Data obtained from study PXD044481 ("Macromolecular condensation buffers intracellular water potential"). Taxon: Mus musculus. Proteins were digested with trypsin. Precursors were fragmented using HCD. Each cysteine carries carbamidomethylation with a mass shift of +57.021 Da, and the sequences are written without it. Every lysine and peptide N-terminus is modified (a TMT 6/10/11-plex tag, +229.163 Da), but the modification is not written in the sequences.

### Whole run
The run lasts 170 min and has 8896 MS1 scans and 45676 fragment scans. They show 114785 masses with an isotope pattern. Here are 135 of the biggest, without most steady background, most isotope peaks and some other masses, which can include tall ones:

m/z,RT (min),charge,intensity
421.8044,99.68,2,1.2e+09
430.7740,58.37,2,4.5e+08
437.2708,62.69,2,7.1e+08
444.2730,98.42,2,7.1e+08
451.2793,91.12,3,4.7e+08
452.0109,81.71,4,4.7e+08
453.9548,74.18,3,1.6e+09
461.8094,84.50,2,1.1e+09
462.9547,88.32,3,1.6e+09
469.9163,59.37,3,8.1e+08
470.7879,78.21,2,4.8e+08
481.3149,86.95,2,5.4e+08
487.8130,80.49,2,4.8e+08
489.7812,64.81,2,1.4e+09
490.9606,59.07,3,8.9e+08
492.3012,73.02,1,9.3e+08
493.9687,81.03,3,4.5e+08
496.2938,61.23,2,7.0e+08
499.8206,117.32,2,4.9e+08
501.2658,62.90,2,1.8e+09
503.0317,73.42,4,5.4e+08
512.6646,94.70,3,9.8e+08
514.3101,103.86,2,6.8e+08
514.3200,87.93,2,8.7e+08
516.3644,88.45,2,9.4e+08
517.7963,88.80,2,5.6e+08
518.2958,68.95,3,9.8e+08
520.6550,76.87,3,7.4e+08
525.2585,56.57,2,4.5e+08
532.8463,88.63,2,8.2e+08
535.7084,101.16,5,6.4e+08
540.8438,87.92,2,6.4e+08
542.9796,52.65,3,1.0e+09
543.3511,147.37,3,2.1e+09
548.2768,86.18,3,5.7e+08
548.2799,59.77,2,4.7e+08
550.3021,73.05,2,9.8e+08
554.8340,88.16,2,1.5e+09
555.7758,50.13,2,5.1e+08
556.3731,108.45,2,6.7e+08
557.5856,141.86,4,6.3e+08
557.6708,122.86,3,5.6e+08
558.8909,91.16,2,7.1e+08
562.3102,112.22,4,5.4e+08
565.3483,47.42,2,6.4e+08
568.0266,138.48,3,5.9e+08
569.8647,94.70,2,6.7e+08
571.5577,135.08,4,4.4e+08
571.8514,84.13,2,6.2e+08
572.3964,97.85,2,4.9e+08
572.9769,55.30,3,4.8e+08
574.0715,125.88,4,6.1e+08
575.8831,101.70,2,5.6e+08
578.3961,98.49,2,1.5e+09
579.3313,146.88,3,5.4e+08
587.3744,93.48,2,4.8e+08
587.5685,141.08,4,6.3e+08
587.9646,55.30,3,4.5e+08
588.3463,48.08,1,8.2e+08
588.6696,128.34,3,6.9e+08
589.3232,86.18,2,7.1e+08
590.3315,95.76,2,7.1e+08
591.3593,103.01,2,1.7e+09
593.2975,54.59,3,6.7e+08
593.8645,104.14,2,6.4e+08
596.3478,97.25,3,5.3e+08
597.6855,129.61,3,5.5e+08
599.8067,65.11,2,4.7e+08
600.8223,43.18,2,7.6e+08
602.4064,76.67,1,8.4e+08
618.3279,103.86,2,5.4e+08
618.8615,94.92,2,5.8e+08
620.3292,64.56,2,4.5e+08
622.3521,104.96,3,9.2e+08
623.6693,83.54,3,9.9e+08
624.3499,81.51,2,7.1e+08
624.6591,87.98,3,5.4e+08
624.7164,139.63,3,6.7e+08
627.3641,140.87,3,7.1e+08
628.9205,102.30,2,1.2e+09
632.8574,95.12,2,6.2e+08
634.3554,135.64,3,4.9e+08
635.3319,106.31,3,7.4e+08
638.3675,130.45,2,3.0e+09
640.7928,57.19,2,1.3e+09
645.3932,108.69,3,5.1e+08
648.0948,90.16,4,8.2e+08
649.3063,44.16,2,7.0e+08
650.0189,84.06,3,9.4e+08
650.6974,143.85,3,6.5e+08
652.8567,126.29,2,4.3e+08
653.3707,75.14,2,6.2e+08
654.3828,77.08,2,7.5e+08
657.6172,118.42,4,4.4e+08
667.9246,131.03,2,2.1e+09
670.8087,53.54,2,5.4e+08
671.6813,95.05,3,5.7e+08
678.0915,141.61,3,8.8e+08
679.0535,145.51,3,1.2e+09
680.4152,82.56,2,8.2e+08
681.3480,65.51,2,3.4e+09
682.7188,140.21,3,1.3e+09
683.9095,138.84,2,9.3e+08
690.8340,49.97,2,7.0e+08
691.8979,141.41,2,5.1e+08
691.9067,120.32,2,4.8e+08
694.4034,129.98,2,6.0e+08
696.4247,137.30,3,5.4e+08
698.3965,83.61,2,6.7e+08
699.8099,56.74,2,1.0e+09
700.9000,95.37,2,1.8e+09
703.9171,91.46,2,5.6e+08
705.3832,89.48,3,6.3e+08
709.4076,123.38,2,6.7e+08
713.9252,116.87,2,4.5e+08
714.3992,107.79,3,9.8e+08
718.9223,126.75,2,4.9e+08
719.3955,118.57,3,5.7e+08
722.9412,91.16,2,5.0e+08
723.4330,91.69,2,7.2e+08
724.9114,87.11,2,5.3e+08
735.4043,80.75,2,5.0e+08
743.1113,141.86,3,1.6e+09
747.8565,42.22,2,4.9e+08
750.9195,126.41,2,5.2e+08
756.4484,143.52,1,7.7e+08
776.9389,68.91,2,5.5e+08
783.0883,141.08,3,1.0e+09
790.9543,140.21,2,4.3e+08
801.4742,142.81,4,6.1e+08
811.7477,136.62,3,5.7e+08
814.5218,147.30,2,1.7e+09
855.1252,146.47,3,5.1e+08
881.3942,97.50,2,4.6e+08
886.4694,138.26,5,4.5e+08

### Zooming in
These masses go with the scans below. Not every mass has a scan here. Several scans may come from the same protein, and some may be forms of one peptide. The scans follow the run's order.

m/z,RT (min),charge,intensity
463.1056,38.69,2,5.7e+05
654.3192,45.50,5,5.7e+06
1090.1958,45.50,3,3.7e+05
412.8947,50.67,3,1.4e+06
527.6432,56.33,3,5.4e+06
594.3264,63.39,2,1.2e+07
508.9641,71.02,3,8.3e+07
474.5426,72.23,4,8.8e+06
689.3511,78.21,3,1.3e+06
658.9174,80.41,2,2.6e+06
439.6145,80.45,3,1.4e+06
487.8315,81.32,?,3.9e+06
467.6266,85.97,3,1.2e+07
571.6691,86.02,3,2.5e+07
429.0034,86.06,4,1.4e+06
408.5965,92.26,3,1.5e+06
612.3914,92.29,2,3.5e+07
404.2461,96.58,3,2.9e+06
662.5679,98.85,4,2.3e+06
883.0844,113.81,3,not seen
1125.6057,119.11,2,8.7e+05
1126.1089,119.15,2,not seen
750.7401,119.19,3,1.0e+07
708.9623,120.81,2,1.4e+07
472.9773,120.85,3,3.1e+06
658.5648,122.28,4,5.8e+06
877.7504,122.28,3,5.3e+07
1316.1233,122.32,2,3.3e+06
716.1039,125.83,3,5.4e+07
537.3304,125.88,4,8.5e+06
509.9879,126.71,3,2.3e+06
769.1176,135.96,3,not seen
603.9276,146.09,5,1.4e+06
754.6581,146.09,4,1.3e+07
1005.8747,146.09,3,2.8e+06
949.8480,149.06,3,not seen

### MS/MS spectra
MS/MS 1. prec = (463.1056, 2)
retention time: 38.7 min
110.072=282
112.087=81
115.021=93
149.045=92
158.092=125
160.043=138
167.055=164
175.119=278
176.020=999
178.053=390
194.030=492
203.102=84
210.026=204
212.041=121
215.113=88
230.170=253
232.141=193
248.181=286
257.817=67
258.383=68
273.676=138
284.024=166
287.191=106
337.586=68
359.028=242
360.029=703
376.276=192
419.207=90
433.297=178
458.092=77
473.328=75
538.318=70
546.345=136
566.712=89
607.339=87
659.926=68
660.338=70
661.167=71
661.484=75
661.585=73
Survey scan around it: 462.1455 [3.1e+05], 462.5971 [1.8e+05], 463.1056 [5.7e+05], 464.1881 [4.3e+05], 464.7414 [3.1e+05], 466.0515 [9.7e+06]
Annotation: none
Candidate: not identified

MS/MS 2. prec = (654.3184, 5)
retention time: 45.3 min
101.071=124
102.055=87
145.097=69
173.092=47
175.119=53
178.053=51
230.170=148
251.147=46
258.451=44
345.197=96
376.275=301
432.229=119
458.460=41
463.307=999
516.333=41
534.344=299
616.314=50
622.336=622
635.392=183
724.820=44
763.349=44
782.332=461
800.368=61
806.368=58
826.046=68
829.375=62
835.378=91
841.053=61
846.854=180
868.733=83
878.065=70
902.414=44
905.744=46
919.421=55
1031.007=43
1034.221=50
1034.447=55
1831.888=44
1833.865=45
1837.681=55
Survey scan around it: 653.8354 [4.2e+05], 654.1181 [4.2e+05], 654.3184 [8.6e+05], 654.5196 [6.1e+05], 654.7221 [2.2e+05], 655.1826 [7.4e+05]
Annotation:
y1 +K 376.275
y2 +S 463.307
y3 +A 534.344
y4 +T 635.392
b1 +D 345.197
b2 +S 432.229
b4 +PS 616.314
b7 +SSE 919.421
b8 +D 1034.447
b11^2+ +REE 724.820
b12^2+ +D 782.332
b13^2+ +E 846.854
b20^3+ 806.368
b21^3+ +S 835.378
b22^3+ +Q 878.065
y3-18 516.333
internal TA-28 145.097
internal TA 173.092
Q immonium 101.071
E immonium 102.055
tag ion 230.170
Candidate: DSPSSSEDREEDEPSSRPVTSQTASK via the M+1 peak (98%)
Protein: Torsin-1A-interacting protein 1 (Tor1aip1, Q921T2)

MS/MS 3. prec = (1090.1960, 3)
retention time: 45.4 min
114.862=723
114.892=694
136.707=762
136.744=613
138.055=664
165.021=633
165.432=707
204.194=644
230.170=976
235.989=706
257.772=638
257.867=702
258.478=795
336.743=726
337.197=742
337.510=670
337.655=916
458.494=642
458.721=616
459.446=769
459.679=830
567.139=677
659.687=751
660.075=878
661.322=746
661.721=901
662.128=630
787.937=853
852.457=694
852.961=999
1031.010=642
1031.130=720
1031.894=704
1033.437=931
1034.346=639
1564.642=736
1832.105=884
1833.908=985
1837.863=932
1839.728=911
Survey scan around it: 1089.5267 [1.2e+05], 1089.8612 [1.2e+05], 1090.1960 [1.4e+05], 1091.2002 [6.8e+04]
Annotation:
y13^2+ 787.937
y14^2+ +E 852.457
tag ion 230.170
y14^2+ isotope 852.961
Candidate: DSPSSSEDREEDEPSSRPVTSQTASK via the M+2 peak (60%); else other (40%)
Protein: Torsin-1A-interacting protein 1 (Tor1aip1, Q921T2), if the peptide is right

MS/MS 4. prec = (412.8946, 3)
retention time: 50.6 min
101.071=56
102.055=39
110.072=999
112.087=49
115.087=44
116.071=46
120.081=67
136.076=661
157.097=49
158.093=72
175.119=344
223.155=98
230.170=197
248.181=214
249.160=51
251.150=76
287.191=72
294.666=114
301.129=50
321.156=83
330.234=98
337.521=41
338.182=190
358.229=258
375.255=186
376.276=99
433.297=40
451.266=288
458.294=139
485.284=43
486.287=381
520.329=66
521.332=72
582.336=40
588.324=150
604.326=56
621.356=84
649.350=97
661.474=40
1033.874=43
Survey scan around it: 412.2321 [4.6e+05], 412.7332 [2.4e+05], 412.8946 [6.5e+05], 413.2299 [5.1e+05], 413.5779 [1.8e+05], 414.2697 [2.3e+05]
Annotation:
y1 +R 175.119
y2 +Y 338.182
y3 +I 451.266
y4 +H 588.324
y4^2+ 294.666
b1 +G 287.191
b2 +A 358.229
b3 +Q 486.287
b4 +Y 649.350
y1-17 158.093
y2-17 321.156
a2 330.234
a3 458.294
a4 621.356
internal HI-28 223.155
internal HI 251.150
internal YH 301.129
Q immonium 101.071
H immonium 110.072
R-17 immonium 112.087
Y immonium 136.076
tag ion 230.170
Candidate: GAQYHIYR (99%)
Protein: Transcriptional enhancer factor TEF-4 (Tead2, P48301)

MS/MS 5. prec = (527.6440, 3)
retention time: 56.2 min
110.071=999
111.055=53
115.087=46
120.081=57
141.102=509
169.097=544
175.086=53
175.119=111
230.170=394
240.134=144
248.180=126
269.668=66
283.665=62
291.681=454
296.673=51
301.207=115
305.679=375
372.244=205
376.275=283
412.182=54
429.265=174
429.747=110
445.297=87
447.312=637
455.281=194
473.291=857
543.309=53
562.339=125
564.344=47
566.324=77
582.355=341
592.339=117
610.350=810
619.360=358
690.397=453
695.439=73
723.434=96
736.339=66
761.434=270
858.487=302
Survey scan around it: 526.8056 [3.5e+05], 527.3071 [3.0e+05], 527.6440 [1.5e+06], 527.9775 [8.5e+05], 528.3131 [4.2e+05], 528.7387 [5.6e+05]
Annotation:
y1 +K 376.275
y2 +A 447.312
y3 +D 562.339
y4 +G 619.360
y5 +A 690.397
y6 +A 761.434
y7 +P 858.487
y7^2+ 429.747
b1 +A 301.207
b2 +A 372.244
b3 +T 473.291
b4 +H 610.350
b4^2+ 305.679
b5 +I 723.434
b3-18 455.281
b4-18 592.339
b4-18^2+ 296.673
a3 445.297
a4 582.355
a5 695.439
internal PA-28 141.102
internal PA 169.097
internal PAA 240.134
internal PAAGD 412.182
H immonium 110.071
tag ion 230.170
Candidate: AATHIPAAGDAK (99%)
Protein: Band 4.1-like protein 5 (Epb41l5, Q8BGS1)

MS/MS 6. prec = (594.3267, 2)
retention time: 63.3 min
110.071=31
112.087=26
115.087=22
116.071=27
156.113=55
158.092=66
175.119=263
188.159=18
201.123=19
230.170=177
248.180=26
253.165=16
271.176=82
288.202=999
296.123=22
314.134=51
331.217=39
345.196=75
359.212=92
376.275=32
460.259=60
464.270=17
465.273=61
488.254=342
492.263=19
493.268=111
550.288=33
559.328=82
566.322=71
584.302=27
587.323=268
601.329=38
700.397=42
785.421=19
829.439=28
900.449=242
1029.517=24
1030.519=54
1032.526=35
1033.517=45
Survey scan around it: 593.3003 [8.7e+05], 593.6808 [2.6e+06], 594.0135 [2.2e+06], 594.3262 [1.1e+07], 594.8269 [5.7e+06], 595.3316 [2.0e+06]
Annotation:
y1 +R 175.119
y2 +L 288.202
y5 +PTD 601.329
y6 +V 700.397
y7 +E 829.439
b1 +E 359.212
b2 +E 488.254
b3 +V 587.323
b5 +PT 785.421
b6 +D 900.449
y1-17 158.092
y2-17 271.176
y5-17 584.302
a1 331.217
a2 460.259
a3 559.328
internal PTD-18 296.123
internal PTD 314.134
R-17 immonium 112.087
tag ion 230.170
Candidate: EEVPTDLR (99%)
Protein: BSD domain-containing protein 1 (Bsdc1, Q80Y55)

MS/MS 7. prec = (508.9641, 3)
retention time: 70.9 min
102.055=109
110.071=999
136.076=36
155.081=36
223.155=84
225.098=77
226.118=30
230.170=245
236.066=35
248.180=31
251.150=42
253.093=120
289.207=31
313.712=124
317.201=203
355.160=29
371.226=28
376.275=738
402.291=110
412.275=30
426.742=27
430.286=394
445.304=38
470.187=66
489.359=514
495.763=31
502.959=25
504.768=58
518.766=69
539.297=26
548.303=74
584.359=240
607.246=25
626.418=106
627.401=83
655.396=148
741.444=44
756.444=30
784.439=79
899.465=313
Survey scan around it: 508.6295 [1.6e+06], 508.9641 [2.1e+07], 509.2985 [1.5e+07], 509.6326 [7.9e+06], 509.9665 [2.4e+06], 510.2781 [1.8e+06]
Annotation:
y1 +K 376.275
y2 +I 489.359
y3 +H 626.418
y3^2+ 313.712
y4 +D 741.444
y4^2+ 371.226
y8^2+ 548.303
b1 +S 317.201
b2 +L 430.286
b4 +PG 584.359
b5 +A 655.396
b6 +E 784.439
b7 +D 899.465
b8^2+ +H 518.766
y5-18^2+ 426.742
y8-18^2+ 539.297
b2-18 412.275
a1 289.207
a2 402.291
a5 627.401
a6 756.444
precursor-18^3+ 502.959
internal PG 155.081
internal HI-28 223.155
internal DH-28 225.098
internal PGA 226.118
internal HI 251.150
internal DH 253.093
internal PGAE 355.160
internal PGAED 470.187
internal PGAEDH 607.246
E immonium 102.055
H immonium 110.071
tag ion 230.170
Candidate: SLPGAEDHIK (99%)
Protein: Cartilage-associated protein (Crtap, Q9CYD3)

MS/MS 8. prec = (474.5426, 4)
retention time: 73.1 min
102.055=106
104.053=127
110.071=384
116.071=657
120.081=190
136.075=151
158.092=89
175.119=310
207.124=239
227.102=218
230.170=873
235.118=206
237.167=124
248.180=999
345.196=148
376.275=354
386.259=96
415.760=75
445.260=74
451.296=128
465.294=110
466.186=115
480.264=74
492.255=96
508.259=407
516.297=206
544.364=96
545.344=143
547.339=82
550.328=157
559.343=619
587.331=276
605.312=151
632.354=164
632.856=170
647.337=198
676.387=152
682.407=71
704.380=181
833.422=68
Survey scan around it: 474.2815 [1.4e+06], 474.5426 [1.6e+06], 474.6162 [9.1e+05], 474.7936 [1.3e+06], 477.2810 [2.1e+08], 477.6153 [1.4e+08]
Annotation:
y1 +K 376.275
y2^2+ +P 237.167
y3 +A 544.364
b3 +SAG 445.260
b4 +A 516.297
b5 +M 647.337
b7^2+ +LK 559.343
M immonium 104.053
H immonium 110.071
tag ion 230.170
Candidate: SAGAMLKPHAPK (99%)
Protein: Proteasome adapter and scaffold protein ECM29 (Ecpas, Q6PDI5)

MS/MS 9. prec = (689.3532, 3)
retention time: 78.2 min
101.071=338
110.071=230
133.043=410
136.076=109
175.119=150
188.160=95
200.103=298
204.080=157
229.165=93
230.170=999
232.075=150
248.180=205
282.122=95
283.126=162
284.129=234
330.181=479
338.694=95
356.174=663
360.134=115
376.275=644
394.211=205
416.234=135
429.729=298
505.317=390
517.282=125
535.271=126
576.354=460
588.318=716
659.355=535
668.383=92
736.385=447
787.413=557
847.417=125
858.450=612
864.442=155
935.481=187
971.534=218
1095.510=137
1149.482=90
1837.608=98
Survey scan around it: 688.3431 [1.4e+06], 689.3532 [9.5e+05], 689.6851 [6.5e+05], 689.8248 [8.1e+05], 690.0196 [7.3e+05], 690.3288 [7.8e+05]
Annotation:
y1 +K 376.275
y2 +E 505.317
y3 +A 576.354
y4 +C 736.385
y5 +Q 864.442
y6 +A 935.481
y7 +C 1095.510
b2 +AD 416.234
b3 +T 517.282
b4 +A 588.318
b5 +A 659.355
b6 +Q 787.413
b7 +A 858.450
b8 +L 971.534
y5-17 847.417
internal AQ 200.103
internal CA-28 204.080
internal CA 232.075
internal CAQ 360.134
Q immonium 101.071
C(cam) immonium 133.043
tag ion 230.170
Candidate: ADTAAQALCAQCAEK (99%)
Protein: Ras and Rab interactor 3 (Rin3, P59729)

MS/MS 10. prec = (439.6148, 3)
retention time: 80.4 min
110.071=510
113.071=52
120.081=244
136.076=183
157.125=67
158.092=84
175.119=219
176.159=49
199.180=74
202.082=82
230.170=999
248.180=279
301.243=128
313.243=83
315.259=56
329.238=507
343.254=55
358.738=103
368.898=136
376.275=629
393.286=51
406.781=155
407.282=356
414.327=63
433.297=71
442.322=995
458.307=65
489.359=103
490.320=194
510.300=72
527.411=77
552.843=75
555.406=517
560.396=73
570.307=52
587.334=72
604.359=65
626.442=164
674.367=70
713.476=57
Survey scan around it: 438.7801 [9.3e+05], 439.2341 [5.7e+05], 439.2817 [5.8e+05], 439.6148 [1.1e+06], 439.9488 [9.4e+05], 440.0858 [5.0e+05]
Annotation:
y1 +K 376.275
y2 +N 490.320
y3 +N 604.359
b1 +V 329.238
b2 +L 442.322
b3 +I 555.406
b4 +A 626.442
b5 +S 713.476
y3-17 587.334
y4-17 674.367
a1 301.243
a2 414.327
a3 527.411
internal SN 202.082
tag ion 230.170
Candidate: VLIASNNK (99%)
Protein: DISP complex protein LRCH3 (Lrch3, Q8BVU0) (or a close relative)

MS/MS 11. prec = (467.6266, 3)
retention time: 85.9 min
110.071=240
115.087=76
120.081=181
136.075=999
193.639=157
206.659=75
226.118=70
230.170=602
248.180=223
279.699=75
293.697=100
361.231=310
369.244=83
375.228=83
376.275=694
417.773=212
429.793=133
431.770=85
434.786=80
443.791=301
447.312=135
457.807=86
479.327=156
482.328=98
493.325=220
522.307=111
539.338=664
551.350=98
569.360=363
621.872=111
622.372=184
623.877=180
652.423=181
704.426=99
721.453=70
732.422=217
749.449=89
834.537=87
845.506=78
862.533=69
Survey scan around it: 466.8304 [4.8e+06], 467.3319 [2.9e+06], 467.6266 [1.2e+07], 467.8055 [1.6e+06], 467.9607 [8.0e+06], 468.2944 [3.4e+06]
Annotation:
y1 +K 376.275
y2 +Y 539.338
y3 +L 652.423
b1^2+ +R 193.639
b3^2+ +IS 293.697
b4 +Y 749.449
b4^2+ 375.228
b5 +L 862.533
b5^2+ 431.770
y2-17 522.307
b2-17 482.328
b3-17 569.360
b4-17 732.422
b5-17 845.506
a4 721.453
a5 834.537
Y immonium 136.075
tag ion 230.170
Candidate: RISYLYK (99%)
Protein: Large ribosomal subunit protein mL51 (Mrpl51, Q9CPY1)

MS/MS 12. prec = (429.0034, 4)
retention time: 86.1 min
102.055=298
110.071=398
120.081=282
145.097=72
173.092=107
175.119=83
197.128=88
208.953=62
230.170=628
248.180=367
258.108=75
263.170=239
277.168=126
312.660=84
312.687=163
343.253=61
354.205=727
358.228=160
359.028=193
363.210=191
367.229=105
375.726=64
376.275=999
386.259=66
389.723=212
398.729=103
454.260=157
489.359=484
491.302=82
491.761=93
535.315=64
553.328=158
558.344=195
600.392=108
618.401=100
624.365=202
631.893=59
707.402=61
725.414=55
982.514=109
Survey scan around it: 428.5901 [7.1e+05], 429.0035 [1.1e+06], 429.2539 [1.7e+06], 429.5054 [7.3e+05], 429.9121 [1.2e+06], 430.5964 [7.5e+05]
Annotation:
y1 +K 376.275
y2 +L 489.359
y3 +E 618.401
b1 +H 367.229
b2 +S 454.260
b3 +V 553.328
b3^2+ 277.168
b4 +A 624.365
b4^2+ 312.687
b5 +T 725.414
b5^2+ 363.210
b6^2+ +A 398.729
b8 +AD 982.514
b8^2+ 491.761
y3-18 600.392
b3-18 535.315
b5-18 707.402
b5-18^2+ 354.205
b6-18^2+ 389.723
internal AT-28 145.097
internal AT 173.092
internal AAD 258.108
E immonium 102.055
H immonium 110.071
tag ion 230.170
Candidate: HSVATAADLELK (99%)
Protein: Proteasome adapter and scaffold protein ECM29 (Ecpas, Q6PDI5)

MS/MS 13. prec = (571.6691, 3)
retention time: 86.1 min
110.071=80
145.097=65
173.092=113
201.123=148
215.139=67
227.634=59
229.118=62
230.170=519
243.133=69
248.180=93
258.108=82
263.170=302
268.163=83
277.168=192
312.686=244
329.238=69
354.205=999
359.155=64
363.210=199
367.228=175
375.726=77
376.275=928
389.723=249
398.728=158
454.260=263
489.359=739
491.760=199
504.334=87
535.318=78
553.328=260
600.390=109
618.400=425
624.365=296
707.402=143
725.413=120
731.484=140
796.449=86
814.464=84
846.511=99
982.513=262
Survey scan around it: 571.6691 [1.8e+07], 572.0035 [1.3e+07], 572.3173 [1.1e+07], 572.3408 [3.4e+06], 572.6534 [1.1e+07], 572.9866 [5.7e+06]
Same neutral mass as scan 12, at another charge and at about the same time. The peaks in common include that scan's b5, b5^2+, b6^2+, b8, b8^2+, y1, y2 and y3.
Annotation:
y1 +K 376.275
y2 +L 489.359
y3 +E 618.400
y4 +L 731.484
y5 +D 846.511
b1 +H 367.228
b2 +S 454.260
b2^2+ 227.634
b3 +V 553.328
b3^2+ 277.168
b4 +A 624.365
b4^2+ 312.686
b5 +T 725.413
b5^2+ 363.210
b6 +A 796.449
b6^2+ 398.728
b8 +AD 982.513
b8^2+ 491.760
y3-18 600.390
b3-18 535.318
b3-18^2+ 268.163
b5-18 707.402
b5-18^2+ 354.205
b6-18^2+ 389.723
internal AT-28 145.097
internal AT 173.092
internal DL-28 201.123
internal LE-28 215.139
internal DL 229.118
internal LE 243.133
internal AAD 258.108
internal TAAD 359.155
H immonium 110.071
tag ion 230.170
Candidate: HSVATAADLELK (99%)
Protein: Proteasome adapter and scaffold protein ECM29 (Ecpas, Q6PDI5)

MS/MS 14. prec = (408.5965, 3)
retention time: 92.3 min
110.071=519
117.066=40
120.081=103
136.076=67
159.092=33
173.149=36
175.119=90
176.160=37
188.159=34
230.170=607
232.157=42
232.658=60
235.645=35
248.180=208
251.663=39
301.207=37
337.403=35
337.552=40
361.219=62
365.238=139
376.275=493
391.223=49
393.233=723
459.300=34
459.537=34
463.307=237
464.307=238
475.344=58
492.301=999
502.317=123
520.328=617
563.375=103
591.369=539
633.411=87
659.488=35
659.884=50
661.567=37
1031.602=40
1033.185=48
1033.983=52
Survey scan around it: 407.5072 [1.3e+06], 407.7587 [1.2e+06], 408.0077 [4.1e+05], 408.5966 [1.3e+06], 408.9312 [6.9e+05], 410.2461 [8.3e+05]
Annotation:
y1 +K 376.275
y2 +S 463.307
y2^2+ 232.157
y3 +G 520.328
y4 +L 633.411
b1 +Y 393.233
b2 +V 492.301
b3 +V 591.369
y3-18 502.317
y3-18^2+ 251.663
a1 365.238
a2 464.307
a3 563.375
Y immonium 136.076
tag ion 230.170
Candidate: YVVLGSK (98%)
Protein: N-terminal amino-acid N(alpha)-acetyltransferase NatA (Naa12, Q9CQX6)

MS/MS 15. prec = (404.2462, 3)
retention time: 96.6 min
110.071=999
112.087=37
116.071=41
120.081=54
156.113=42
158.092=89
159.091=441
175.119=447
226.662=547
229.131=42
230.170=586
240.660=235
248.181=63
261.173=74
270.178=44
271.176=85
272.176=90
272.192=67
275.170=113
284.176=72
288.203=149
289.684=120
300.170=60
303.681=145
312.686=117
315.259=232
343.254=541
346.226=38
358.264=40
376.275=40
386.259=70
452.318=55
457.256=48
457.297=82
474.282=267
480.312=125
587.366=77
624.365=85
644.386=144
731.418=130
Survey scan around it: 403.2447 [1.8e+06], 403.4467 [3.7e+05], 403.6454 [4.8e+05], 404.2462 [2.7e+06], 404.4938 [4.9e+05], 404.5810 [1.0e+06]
Annotation:
y1 +R 175.119
y2 +L 288.203
y3 +W 474.282
y4 +L 587.366
y5 +G 644.386
y6 +S 731.418
b1 +L 343.254
b2 +H 480.312
b2^2+ 240.660
b3^2+ +S 284.176
b4 +G 624.365
b4^2+ 312.686
y1-17 158.092
y2-17 271.176
y3-17 457.256
y3-17^2+ 229.131
b3-18^2+ 275.170
b4-18^2+ 303.681
a1 315.259
a2 452.318
internal LW-28 272.176
internal LW 300.170
H immonium 110.071
R-17 immonium 112.087
W immonium 159.091
tag ion 230.170
Candidate: LHSGLWLR (99%)
Protein: Large ribosomal subunit protein bL35m (Mrpl35, Q9CQL6)

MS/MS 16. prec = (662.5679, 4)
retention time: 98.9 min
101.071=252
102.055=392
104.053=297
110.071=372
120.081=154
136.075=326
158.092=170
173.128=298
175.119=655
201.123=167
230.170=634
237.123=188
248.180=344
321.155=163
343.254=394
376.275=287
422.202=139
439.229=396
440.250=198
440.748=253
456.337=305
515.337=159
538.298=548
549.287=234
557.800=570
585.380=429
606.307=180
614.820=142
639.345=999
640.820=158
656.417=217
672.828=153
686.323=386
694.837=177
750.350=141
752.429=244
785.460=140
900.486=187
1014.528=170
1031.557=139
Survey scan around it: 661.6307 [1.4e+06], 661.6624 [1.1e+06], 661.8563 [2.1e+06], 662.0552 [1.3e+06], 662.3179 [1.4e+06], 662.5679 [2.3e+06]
Annotation:
y1 +R 175.119
y3 +TY 439.229
y4 +V 538.298
y5 +T 639.345
y6 +I 752.429
b1 +L 343.254
b2 +I 456.337
b3 +E 585.380
b4 +A 656.417
b5 +E 785.460
b6 +D 900.486
b7 +N 1014.528
y1-17 158.092
y2-17 321.155
y3-17 422.202
internal TV-28 173.128
internal TV 201.123
Q immonium 101.071
E immonium 102.055
M immonium 104.053
Y immonium 136.075
tag ion 230.170
Candidate: LIEAEDNMNCQM[Oxidation]SNITVTYR (65%); else LIEAEDNM[Oxidation]NCQMSNITVTYR (25%)
Protein: Small nuclear ribonucleoprotein Sm D3 (Snrpd3, P62320)

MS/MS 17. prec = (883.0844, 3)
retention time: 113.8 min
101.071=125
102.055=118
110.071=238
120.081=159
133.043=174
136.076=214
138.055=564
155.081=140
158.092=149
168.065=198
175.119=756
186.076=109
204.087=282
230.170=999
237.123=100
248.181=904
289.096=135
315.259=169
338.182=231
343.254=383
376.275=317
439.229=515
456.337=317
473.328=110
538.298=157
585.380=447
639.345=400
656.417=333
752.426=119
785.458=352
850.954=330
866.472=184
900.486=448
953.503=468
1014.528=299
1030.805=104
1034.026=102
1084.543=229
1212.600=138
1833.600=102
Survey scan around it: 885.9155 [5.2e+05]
Annotation:
y1 +R 175.119
y2 +Y 338.182
y3 +T 439.229
y4 +V 538.298
y5 +T 639.345
y6 +I 752.426
y7 +N 866.472
y8 +S 953.503
y9 +M 1084.543
y10 +Q 1212.600
b1 +L 343.254
b2 +I 456.337
b3 +E 585.380
b4 +A 656.417
b5 +E 785.458
b6 +D 900.486
b7 +N 1014.528
y1-17 158.092
a1 315.259
internal CQ 289.096
Q immonium 101.071
E immonium 102.055
C(cam) immonium 133.043
Y immonium 136.076
tag ion 230.170
Candidate: LIEAEDNM[Oxidation]NCQMSNITVTYR (99%)
Protein: Small nuclear ribonucleoprotein Sm D3 (Snrpd3, P62320)

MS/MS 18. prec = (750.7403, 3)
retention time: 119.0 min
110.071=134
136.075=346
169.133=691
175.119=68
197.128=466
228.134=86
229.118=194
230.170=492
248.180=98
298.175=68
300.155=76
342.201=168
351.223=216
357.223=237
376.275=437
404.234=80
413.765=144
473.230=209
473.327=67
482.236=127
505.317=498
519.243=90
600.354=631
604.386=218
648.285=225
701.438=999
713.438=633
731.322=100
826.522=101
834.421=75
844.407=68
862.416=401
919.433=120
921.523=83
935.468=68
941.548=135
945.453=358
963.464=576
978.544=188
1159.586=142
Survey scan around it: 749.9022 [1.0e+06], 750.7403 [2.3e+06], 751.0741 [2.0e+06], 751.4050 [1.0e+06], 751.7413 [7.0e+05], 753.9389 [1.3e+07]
Annotation:
y1 +K 376.275
y2 +E 505.317
y3 +V 604.386
y4 +P 701.438
y4^2+ 351.223
y6 +GY 921.523
y7 +G 978.544
b2 +CE 519.243
b3 +E 648.285
b5 +TL 862.416
b6 +T 963.464
b8 +PV 1159.586
b4-18 731.322
b5-18 844.407
b6-18 945.453
a5 834.421
a6 935.468
internal PV-28 169.133
internal PV 197.128
internal IGG 228.134
internal VE 229.118
internal TPV 298.175
Y immonium 136.075
tag ion 230.170
Candidate: CEETLTPVIGGYPVEK (99%)
Protein: Cartilage-associated protein (Crtap, Q9CYD3)

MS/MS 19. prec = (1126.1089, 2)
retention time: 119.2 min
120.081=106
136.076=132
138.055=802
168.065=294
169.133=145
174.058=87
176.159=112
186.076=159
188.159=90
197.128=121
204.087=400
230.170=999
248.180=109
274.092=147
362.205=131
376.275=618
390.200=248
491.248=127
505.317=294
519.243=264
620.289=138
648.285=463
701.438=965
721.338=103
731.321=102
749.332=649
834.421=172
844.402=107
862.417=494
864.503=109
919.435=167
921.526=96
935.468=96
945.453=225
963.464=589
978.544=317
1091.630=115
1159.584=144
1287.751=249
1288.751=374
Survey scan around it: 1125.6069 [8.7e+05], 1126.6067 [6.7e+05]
Annotation:
y1 +K 376.275
y2 +E 505.317
y4 +PV 701.438
y5 +Y 864.503
y6 +G 921.526
y7 +G 978.544
y8 +I 1091.630
y10 +PV 1287.751
b1 +C 390.200
b2 +E 519.243
b3 +E 648.285
b4 +T 749.332
b5 +L 862.417
b6 +T 963.464
b8 +PV 1159.584
b4-18 731.321
b5-18 844.402
b6-18 945.453
a1 362.205
a2 491.248
a3 620.289
a4 721.338
a5 834.421
a6 935.468
internal PV-28 169.133
internal PV 197.128
Y immonium 136.076
tag ion 230.170
y10 isotope 1288.751
Candidate: CEETLTPVIGGYPVEK via the M+1 peak (99%)
Protein: Cartilage-associated protein (Crtap, Q9CYD3)

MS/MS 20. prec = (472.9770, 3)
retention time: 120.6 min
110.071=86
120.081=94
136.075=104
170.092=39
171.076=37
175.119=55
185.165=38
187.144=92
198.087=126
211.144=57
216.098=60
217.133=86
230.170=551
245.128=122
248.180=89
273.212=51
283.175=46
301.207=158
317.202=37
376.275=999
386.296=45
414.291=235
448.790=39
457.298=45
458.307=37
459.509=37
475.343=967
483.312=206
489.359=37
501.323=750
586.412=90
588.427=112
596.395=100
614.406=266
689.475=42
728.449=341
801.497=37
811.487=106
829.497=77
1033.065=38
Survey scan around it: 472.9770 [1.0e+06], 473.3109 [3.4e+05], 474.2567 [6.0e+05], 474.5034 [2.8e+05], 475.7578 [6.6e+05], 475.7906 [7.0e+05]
Annotation:
y1 +K 376.275
y2 +V 475.343
y3 +L 588.427
y4 +T 689.475
b1 +A 301.207
b2 +L 414.291
b3 +S 501.323
b4 +I 614.406
b5 +N 728.449
b6 +T 829.497
b3-18 483.312
b4-18 596.395
b6-18 811.487
a1 273.212
a2 386.296
a4 586.412
a6 801.497
internal NT-18 198.087
internal NT 216.098
tag ion 230.170
Candidate: ALSINTLVK (99%)
Protein: Proteasome adapter and scaffold protein ECM29 (Ecpas, Q6PDI5)

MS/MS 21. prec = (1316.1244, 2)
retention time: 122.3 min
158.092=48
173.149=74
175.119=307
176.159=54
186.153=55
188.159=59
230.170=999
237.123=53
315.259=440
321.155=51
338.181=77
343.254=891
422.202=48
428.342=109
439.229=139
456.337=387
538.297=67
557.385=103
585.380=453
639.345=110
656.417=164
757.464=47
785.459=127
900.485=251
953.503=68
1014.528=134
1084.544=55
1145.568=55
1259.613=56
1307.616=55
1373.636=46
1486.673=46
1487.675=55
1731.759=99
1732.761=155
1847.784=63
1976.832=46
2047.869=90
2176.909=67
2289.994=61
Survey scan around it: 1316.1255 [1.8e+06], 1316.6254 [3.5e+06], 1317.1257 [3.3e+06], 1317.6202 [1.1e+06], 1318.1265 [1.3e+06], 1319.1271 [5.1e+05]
Relative to scan 17, this peptide measures about 16.00 Da lighter. Shared peaks include that scan's b7, y1, y2, y3, y4, y5, y8 and y9.
Annotation:
y1 +R 175.119
y2 +Y 338.181
y3 +T 439.229
y4 +V 538.297
y5 +T 639.345
y8 +SNI 953.503
y9 +M 1084.544
y12 +NCQ 1486.673
y14 +NM 1731.759
b1 +L 343.254
b2 +I 456.337
b3 +E 585.380
b4 +A 656.417
b5 +E 785.459
b6 +D 900.485
b7 +N 1014.528
b8 +M 1145.568
b9 +N 1259.613
y1-17 158.092
y2-17 321.155
y3-17 422.202
a1 315.259
a2 428.342
a3 557.385
a5 757.464
precursor-17^2+ 1307.616
tag ion 230.170
y12 isotope 1487.675
y14 isotope 1732.761
Candidate: LIEAEDNMNCQMSNITVTYR (99%)
Protein: Small nuclear ribonucleoprotein Sm D3 (Snrpd3, P62320)

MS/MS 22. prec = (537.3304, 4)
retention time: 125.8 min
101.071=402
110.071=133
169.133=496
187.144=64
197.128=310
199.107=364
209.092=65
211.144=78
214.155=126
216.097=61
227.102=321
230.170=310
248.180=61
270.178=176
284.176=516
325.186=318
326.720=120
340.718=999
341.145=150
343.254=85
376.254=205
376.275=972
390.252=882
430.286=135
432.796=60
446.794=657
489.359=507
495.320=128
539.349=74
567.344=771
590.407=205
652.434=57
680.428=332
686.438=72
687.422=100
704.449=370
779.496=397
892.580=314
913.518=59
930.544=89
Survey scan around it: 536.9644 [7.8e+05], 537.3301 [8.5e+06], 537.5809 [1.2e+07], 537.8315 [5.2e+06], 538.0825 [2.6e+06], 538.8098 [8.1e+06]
Annotation:
y1 +K 376.275
y2 +L 489.359
y3 +T 590.407
y4 +N 704.449
y6 +PE 930.544
b1 +I 343.254
b2 +S 430.286
b3 +H 567.344
b3^2+ 284.176
b4 +L 680.428
b4^2+ 340.718
b5 +V 779.496
b5^2+ 390.252
b6 +L 892.580
b6^2+ 446.794
b7^2+ +P 495.320
y4-18 686.438
y4-17 687.422
y6-17 913.518
a3 539.349
a4 652.434
internal PV-28 169.133
internal PV 197.128
internal PE-28 199.107
internal PE-18 209.092
internal LP 211.144
internal NT 216.097
internal PE 227.102
internal PVQ 325.186
internal PEN 341.145
Q immonium 101.071
H immonium 110.071
tag ion 230.170
Candidate: ISHLVLPVQPENTLK (99%)
Protein: Torsin-1A-interacting protein 1 (Tor1aip1, Q921T2)

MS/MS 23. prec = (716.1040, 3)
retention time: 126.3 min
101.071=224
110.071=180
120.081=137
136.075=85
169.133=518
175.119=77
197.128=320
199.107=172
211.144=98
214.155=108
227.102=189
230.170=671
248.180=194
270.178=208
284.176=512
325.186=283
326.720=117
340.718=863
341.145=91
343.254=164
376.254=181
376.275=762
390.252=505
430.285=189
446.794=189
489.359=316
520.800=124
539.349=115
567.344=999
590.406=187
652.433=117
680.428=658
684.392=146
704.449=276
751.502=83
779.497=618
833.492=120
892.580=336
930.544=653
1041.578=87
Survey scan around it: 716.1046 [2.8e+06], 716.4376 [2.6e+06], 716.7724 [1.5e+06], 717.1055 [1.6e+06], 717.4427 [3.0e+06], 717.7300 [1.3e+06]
The same neutral mass as scan 22, in a different charge state and at about the same time. Recurring here: that scan's b5^2+, b6, b6^2+, y1, y2, y3, y4 and y6.
Annotation:
y1 +K 376.275
y2 +L 489.359
y3 +T 590.406
y4 +N 704.449
y5 +E 833.492
y6 +P 930.544
b1 +I 343.254
b2 +S 430.285
b3 +H 567.344
b3^2+ 284.176
b4 +L 680.428
b4^2+ 340.718
b5 +V 779.497
b5^2+ 390.252
b6 +L 892.580
b6^2+ 446.794
y7-17 1041.578
y7-18^2+ 520.800
a3 539.349
a4 652.433
a5 751.502
internal PV-28 169.133
internal PV 197.128
internal PE-28 199.107
internal LP 211.144
internal PE 227.102
internal PVQ 325.186
internal PEN 341.145
Q immonium 101.071
H immonium 110.071
tag ion 230.170
Candidate: ISHLVLPVQPENTLK (99%)
Protein: Torsin-1A-interacting protein 1 (Tor1aip1, Q921T2)

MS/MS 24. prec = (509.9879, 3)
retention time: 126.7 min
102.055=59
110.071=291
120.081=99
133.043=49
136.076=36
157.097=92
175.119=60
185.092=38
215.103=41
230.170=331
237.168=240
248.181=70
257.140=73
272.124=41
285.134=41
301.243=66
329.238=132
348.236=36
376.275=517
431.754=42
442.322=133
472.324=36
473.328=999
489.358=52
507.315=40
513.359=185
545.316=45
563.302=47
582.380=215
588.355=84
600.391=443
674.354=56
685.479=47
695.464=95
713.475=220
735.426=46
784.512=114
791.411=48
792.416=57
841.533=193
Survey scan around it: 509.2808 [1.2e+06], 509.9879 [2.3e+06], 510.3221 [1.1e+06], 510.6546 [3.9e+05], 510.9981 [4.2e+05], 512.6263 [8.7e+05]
Annotation:
y1 +K 376.275
y2 +P 473.328
y2^2+ 237.168
y3 +D 588.355
b1 +V 329.238
b2 +L 442.322
b3 +A 513.359
b4 +S 600.391
b5 +L 713.475
b6 +A 784.512
b7 +G 841.533
b4-18 582.380
b5-18 695.464
a1 301.243
a5 685.479
internal GV 157.097
internal VD 215.103
internal GVD 272.124
tag ion 230.170
Candidate: VLASLAGVDPK (99%)
Protein: Centrosomal protein of 120 kDa (Cep120, Q7TSG1)

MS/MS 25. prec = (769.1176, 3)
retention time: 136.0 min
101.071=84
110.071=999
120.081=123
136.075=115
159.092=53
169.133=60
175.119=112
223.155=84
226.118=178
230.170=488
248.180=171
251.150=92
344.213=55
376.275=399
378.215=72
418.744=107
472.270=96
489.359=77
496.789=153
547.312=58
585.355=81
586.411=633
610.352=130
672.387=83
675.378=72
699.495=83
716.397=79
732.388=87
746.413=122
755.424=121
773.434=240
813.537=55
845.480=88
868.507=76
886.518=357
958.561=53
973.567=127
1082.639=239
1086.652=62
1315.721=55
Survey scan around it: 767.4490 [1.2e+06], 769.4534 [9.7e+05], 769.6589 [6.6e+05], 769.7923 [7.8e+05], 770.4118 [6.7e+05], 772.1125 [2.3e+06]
Annotation:
y1 +K 376.275
y2 +L 489.359
y3 +P 586.411
y4 +L 699.495
y5 +N 813.537
y6 +C 973.567
y7 +L 1086.652
b1 +N 344.213
b2 +Q 472.270
b3 +L 585.355
b4 +S 672.387
b5 +T 773.434
b6 +L 886.518
b8 +PV 1082.639
b9^2+ +H 610.352
b5-18 755.424
b6-18 868.507
internal HL-28 223.155
internal HL 251.150
Q immonium 101.071
H immonium 110.071
tag ion 230.170
Candidate: NQLSTLPVHLCNLPLK (99%)
Protein: DISP complex protein LRCH3 (Lrch3, Q8BVU0)

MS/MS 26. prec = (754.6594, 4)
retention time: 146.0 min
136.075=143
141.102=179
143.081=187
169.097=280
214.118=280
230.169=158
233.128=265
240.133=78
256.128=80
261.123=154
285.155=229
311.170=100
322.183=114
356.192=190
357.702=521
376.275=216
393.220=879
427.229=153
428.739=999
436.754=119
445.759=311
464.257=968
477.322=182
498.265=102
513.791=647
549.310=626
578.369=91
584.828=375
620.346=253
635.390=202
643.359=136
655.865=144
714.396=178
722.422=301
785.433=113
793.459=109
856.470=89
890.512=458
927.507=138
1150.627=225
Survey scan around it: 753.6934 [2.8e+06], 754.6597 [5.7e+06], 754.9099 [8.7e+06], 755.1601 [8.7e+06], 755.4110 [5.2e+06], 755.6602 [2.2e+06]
Annotation:
y1 +K 376.275
y2 +T 477.322
y3 +T 578.369
y4 +G 635.390
y5 +S 722.422
y6 +A 793.459
y7 +P 890.512
y7^2+ 445.759
y9 +PY 1150.627
b5 643.359
b6 +A 714.396
b7 +A 785.433
b8 +A 856.470
b9 +A 927.507
y7-18^2+ 436.754
internal AAA 214.118
internal PAS 256.128
internal AAAA 285.155
Y immonium 136.075
tag ion 230.169
Candidate: EAAAAAAAAVAAAAAAAAAAEPYPASGTTK (90%)
Protein: RNA demethylase ALKBH5 (Alkbh5, Q3TSG4)

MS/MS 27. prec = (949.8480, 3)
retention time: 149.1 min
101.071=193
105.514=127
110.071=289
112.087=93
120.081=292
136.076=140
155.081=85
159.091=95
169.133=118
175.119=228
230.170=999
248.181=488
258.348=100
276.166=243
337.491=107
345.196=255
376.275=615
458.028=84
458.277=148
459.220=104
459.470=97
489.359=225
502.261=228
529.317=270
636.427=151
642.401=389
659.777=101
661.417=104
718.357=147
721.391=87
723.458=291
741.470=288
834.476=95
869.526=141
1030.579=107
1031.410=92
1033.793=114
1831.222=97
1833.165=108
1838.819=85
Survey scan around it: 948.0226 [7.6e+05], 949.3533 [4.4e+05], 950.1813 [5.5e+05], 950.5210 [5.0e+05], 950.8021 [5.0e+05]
Annotation:
y1 +R 175.119
y2 +T 276.166
y4 +PE 502.261
b1 +D 345.196
b2 +I 458.277
b3 +A 529.317
b4 +L 642.401
b5 +V 741.470
b6 +Q 869.526
b5-18 723.458
Q immonium 101.071
R-17 immonium 112.087
F immonium 120.081
tag ion 230.170
Candidate: DIALVQQLFEALCKEEPETR (90%)
Protein: Proteasome adapter and scaffold protein ECM29 (Ecpas, Q6PDI5)

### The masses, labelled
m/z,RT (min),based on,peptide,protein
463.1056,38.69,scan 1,unlabelled,-
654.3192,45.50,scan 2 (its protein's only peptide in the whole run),DSPSSSEDREEDEPSSRPVTSQTASK via the M+1 peak,Tor1aip1 (rests on one peptide)
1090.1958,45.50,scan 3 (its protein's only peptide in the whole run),DSPSSSEDREEDEPSSRPVTSQTASK via the M+2 peak (uncertain),"Tor1aip1, if the peptide is right (rests on one peptide)"
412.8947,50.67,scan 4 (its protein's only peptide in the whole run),GAQYHIYR,Tead2 (rests on one peptide)
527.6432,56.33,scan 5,AATHIPAAGDAK,Epb41l5
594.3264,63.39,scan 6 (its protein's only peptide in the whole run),EEVPTDLR,Bsdc1 (rests on one peptide)
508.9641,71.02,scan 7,SLPGAEDHIK,Crtap
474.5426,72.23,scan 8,SAGAMLKPHAPK,Ecpas
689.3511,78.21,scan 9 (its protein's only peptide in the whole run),ADTAAQALCAQCAEK,Rin3 (rests on one peptide)
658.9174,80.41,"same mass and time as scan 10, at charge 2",VLIASNNK,Lrch3 (or a close relative)
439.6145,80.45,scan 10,VLIASNNK,Lrch3 (or a close relative)
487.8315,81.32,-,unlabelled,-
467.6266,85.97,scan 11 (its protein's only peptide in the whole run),RISYLYK,Mrpl51 (rests on one peptide)
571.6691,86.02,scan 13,HSVATAADLELK,Ecpas
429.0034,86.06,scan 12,HSVATAADLELK,Ecpas
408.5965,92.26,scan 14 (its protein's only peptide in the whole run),YVVLGSK,Naa12 (rests on one peptide)
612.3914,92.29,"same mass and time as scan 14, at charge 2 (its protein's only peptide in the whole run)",YVVLGSK,Naa12 (rests on one peptide)
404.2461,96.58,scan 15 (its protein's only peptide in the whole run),LHSGLWLR,Mrpl35 (rests on one peptide)
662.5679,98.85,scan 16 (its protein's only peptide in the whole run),LIEAEDNMNCQM[Oxidation]SNITVTYR (site uncertain),Snrpd3 (rests on one peptide)
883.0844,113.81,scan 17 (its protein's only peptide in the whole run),LIEAEDNM[Oxidation]NCQMSNITVTYR,Snrpd3 (rests on one peptide)
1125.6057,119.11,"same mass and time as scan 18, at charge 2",CEETLTPVIGGYPVEK,Crtap
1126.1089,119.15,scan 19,CEETLTPVIGGYPVEK via the M+1 peak,Crtap
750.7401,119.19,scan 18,CEETLTPVIGGYPVEK,Crtap
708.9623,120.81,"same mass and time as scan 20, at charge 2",ALSINTLVK,Ecpas
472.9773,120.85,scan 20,ALSINTLVK,Ecpas
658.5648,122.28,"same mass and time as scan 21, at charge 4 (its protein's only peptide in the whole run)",LIEAEDNMNCQMSNITVTYR,Snrpd3 (rests on one peptide)
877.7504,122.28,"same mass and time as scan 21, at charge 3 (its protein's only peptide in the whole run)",LIEAEDNMNCQMSNITVTYR,Snrpd3 (rests on one peptide)
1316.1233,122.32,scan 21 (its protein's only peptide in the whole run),LIEAEDNMNCQMSNITVTYR,Snrpd3 (rests on one peptide)
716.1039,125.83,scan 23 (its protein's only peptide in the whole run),ISHLVLPVQPENTLK,Tor1aip1 (rests on one peptide)
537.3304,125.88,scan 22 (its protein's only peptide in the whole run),ISHLVLPVQPENTLK,Tor1aip1 (rests on one peptide)
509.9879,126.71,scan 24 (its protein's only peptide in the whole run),VLASLAGVDPK,Cep120 (rests on one peptide)
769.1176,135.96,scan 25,NQLSTLPVHLCNLPLK,Lrch3
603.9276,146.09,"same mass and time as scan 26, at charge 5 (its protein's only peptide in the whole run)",EAAAAAAAAVAAAAAAAAAAEPYPASGTTK,Alkbh5 (rests on one peptide)
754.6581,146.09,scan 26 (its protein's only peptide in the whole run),EAAAAAAAAVAAAAAAAAAAEPYPASGTTK,Alkbh5 (rests on one peptide)
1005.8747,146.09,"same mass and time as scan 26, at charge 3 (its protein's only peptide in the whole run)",EAAAAAAAAVAAAAAAAAAAEPYPASGTTK,Alkbh5 (rests on one peptide)
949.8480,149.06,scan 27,DIALVQQLFEALCKEEPETR,Ecpas

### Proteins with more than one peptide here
- Scans 2, 22 and 23: 2 peptides of Torsin-1A-interacting protein 1 (Tor1aip1, Q921T2). These scans cover residues 150-175 and 576-590 of its 595 residues. Scan 3 may belong here too.
- Scans 7, 18 and 19: 2 peptides of Cartilage-associated protein (Crtap, Q9CYD3). These scans cover residues 189-198 and 276-291 of its 400 residues.
- Scans 8, 12, 13, 20 and 27: 4 peptides of Proteasome adapter and scaffold protein ECM29 (Ecpas, Q6PDI5). These scans cover residues 269-280, 432-451, 1267-1275 and 1279-1290 of its 1840 residues.
- Scans 10 and 25: 2 peptides of DISP complex protein LRCH3 (Lrch3, Q8BVU0). These scans cover residues 138-161 of its 778 residues. 1 of the peptides could also come from a close relative.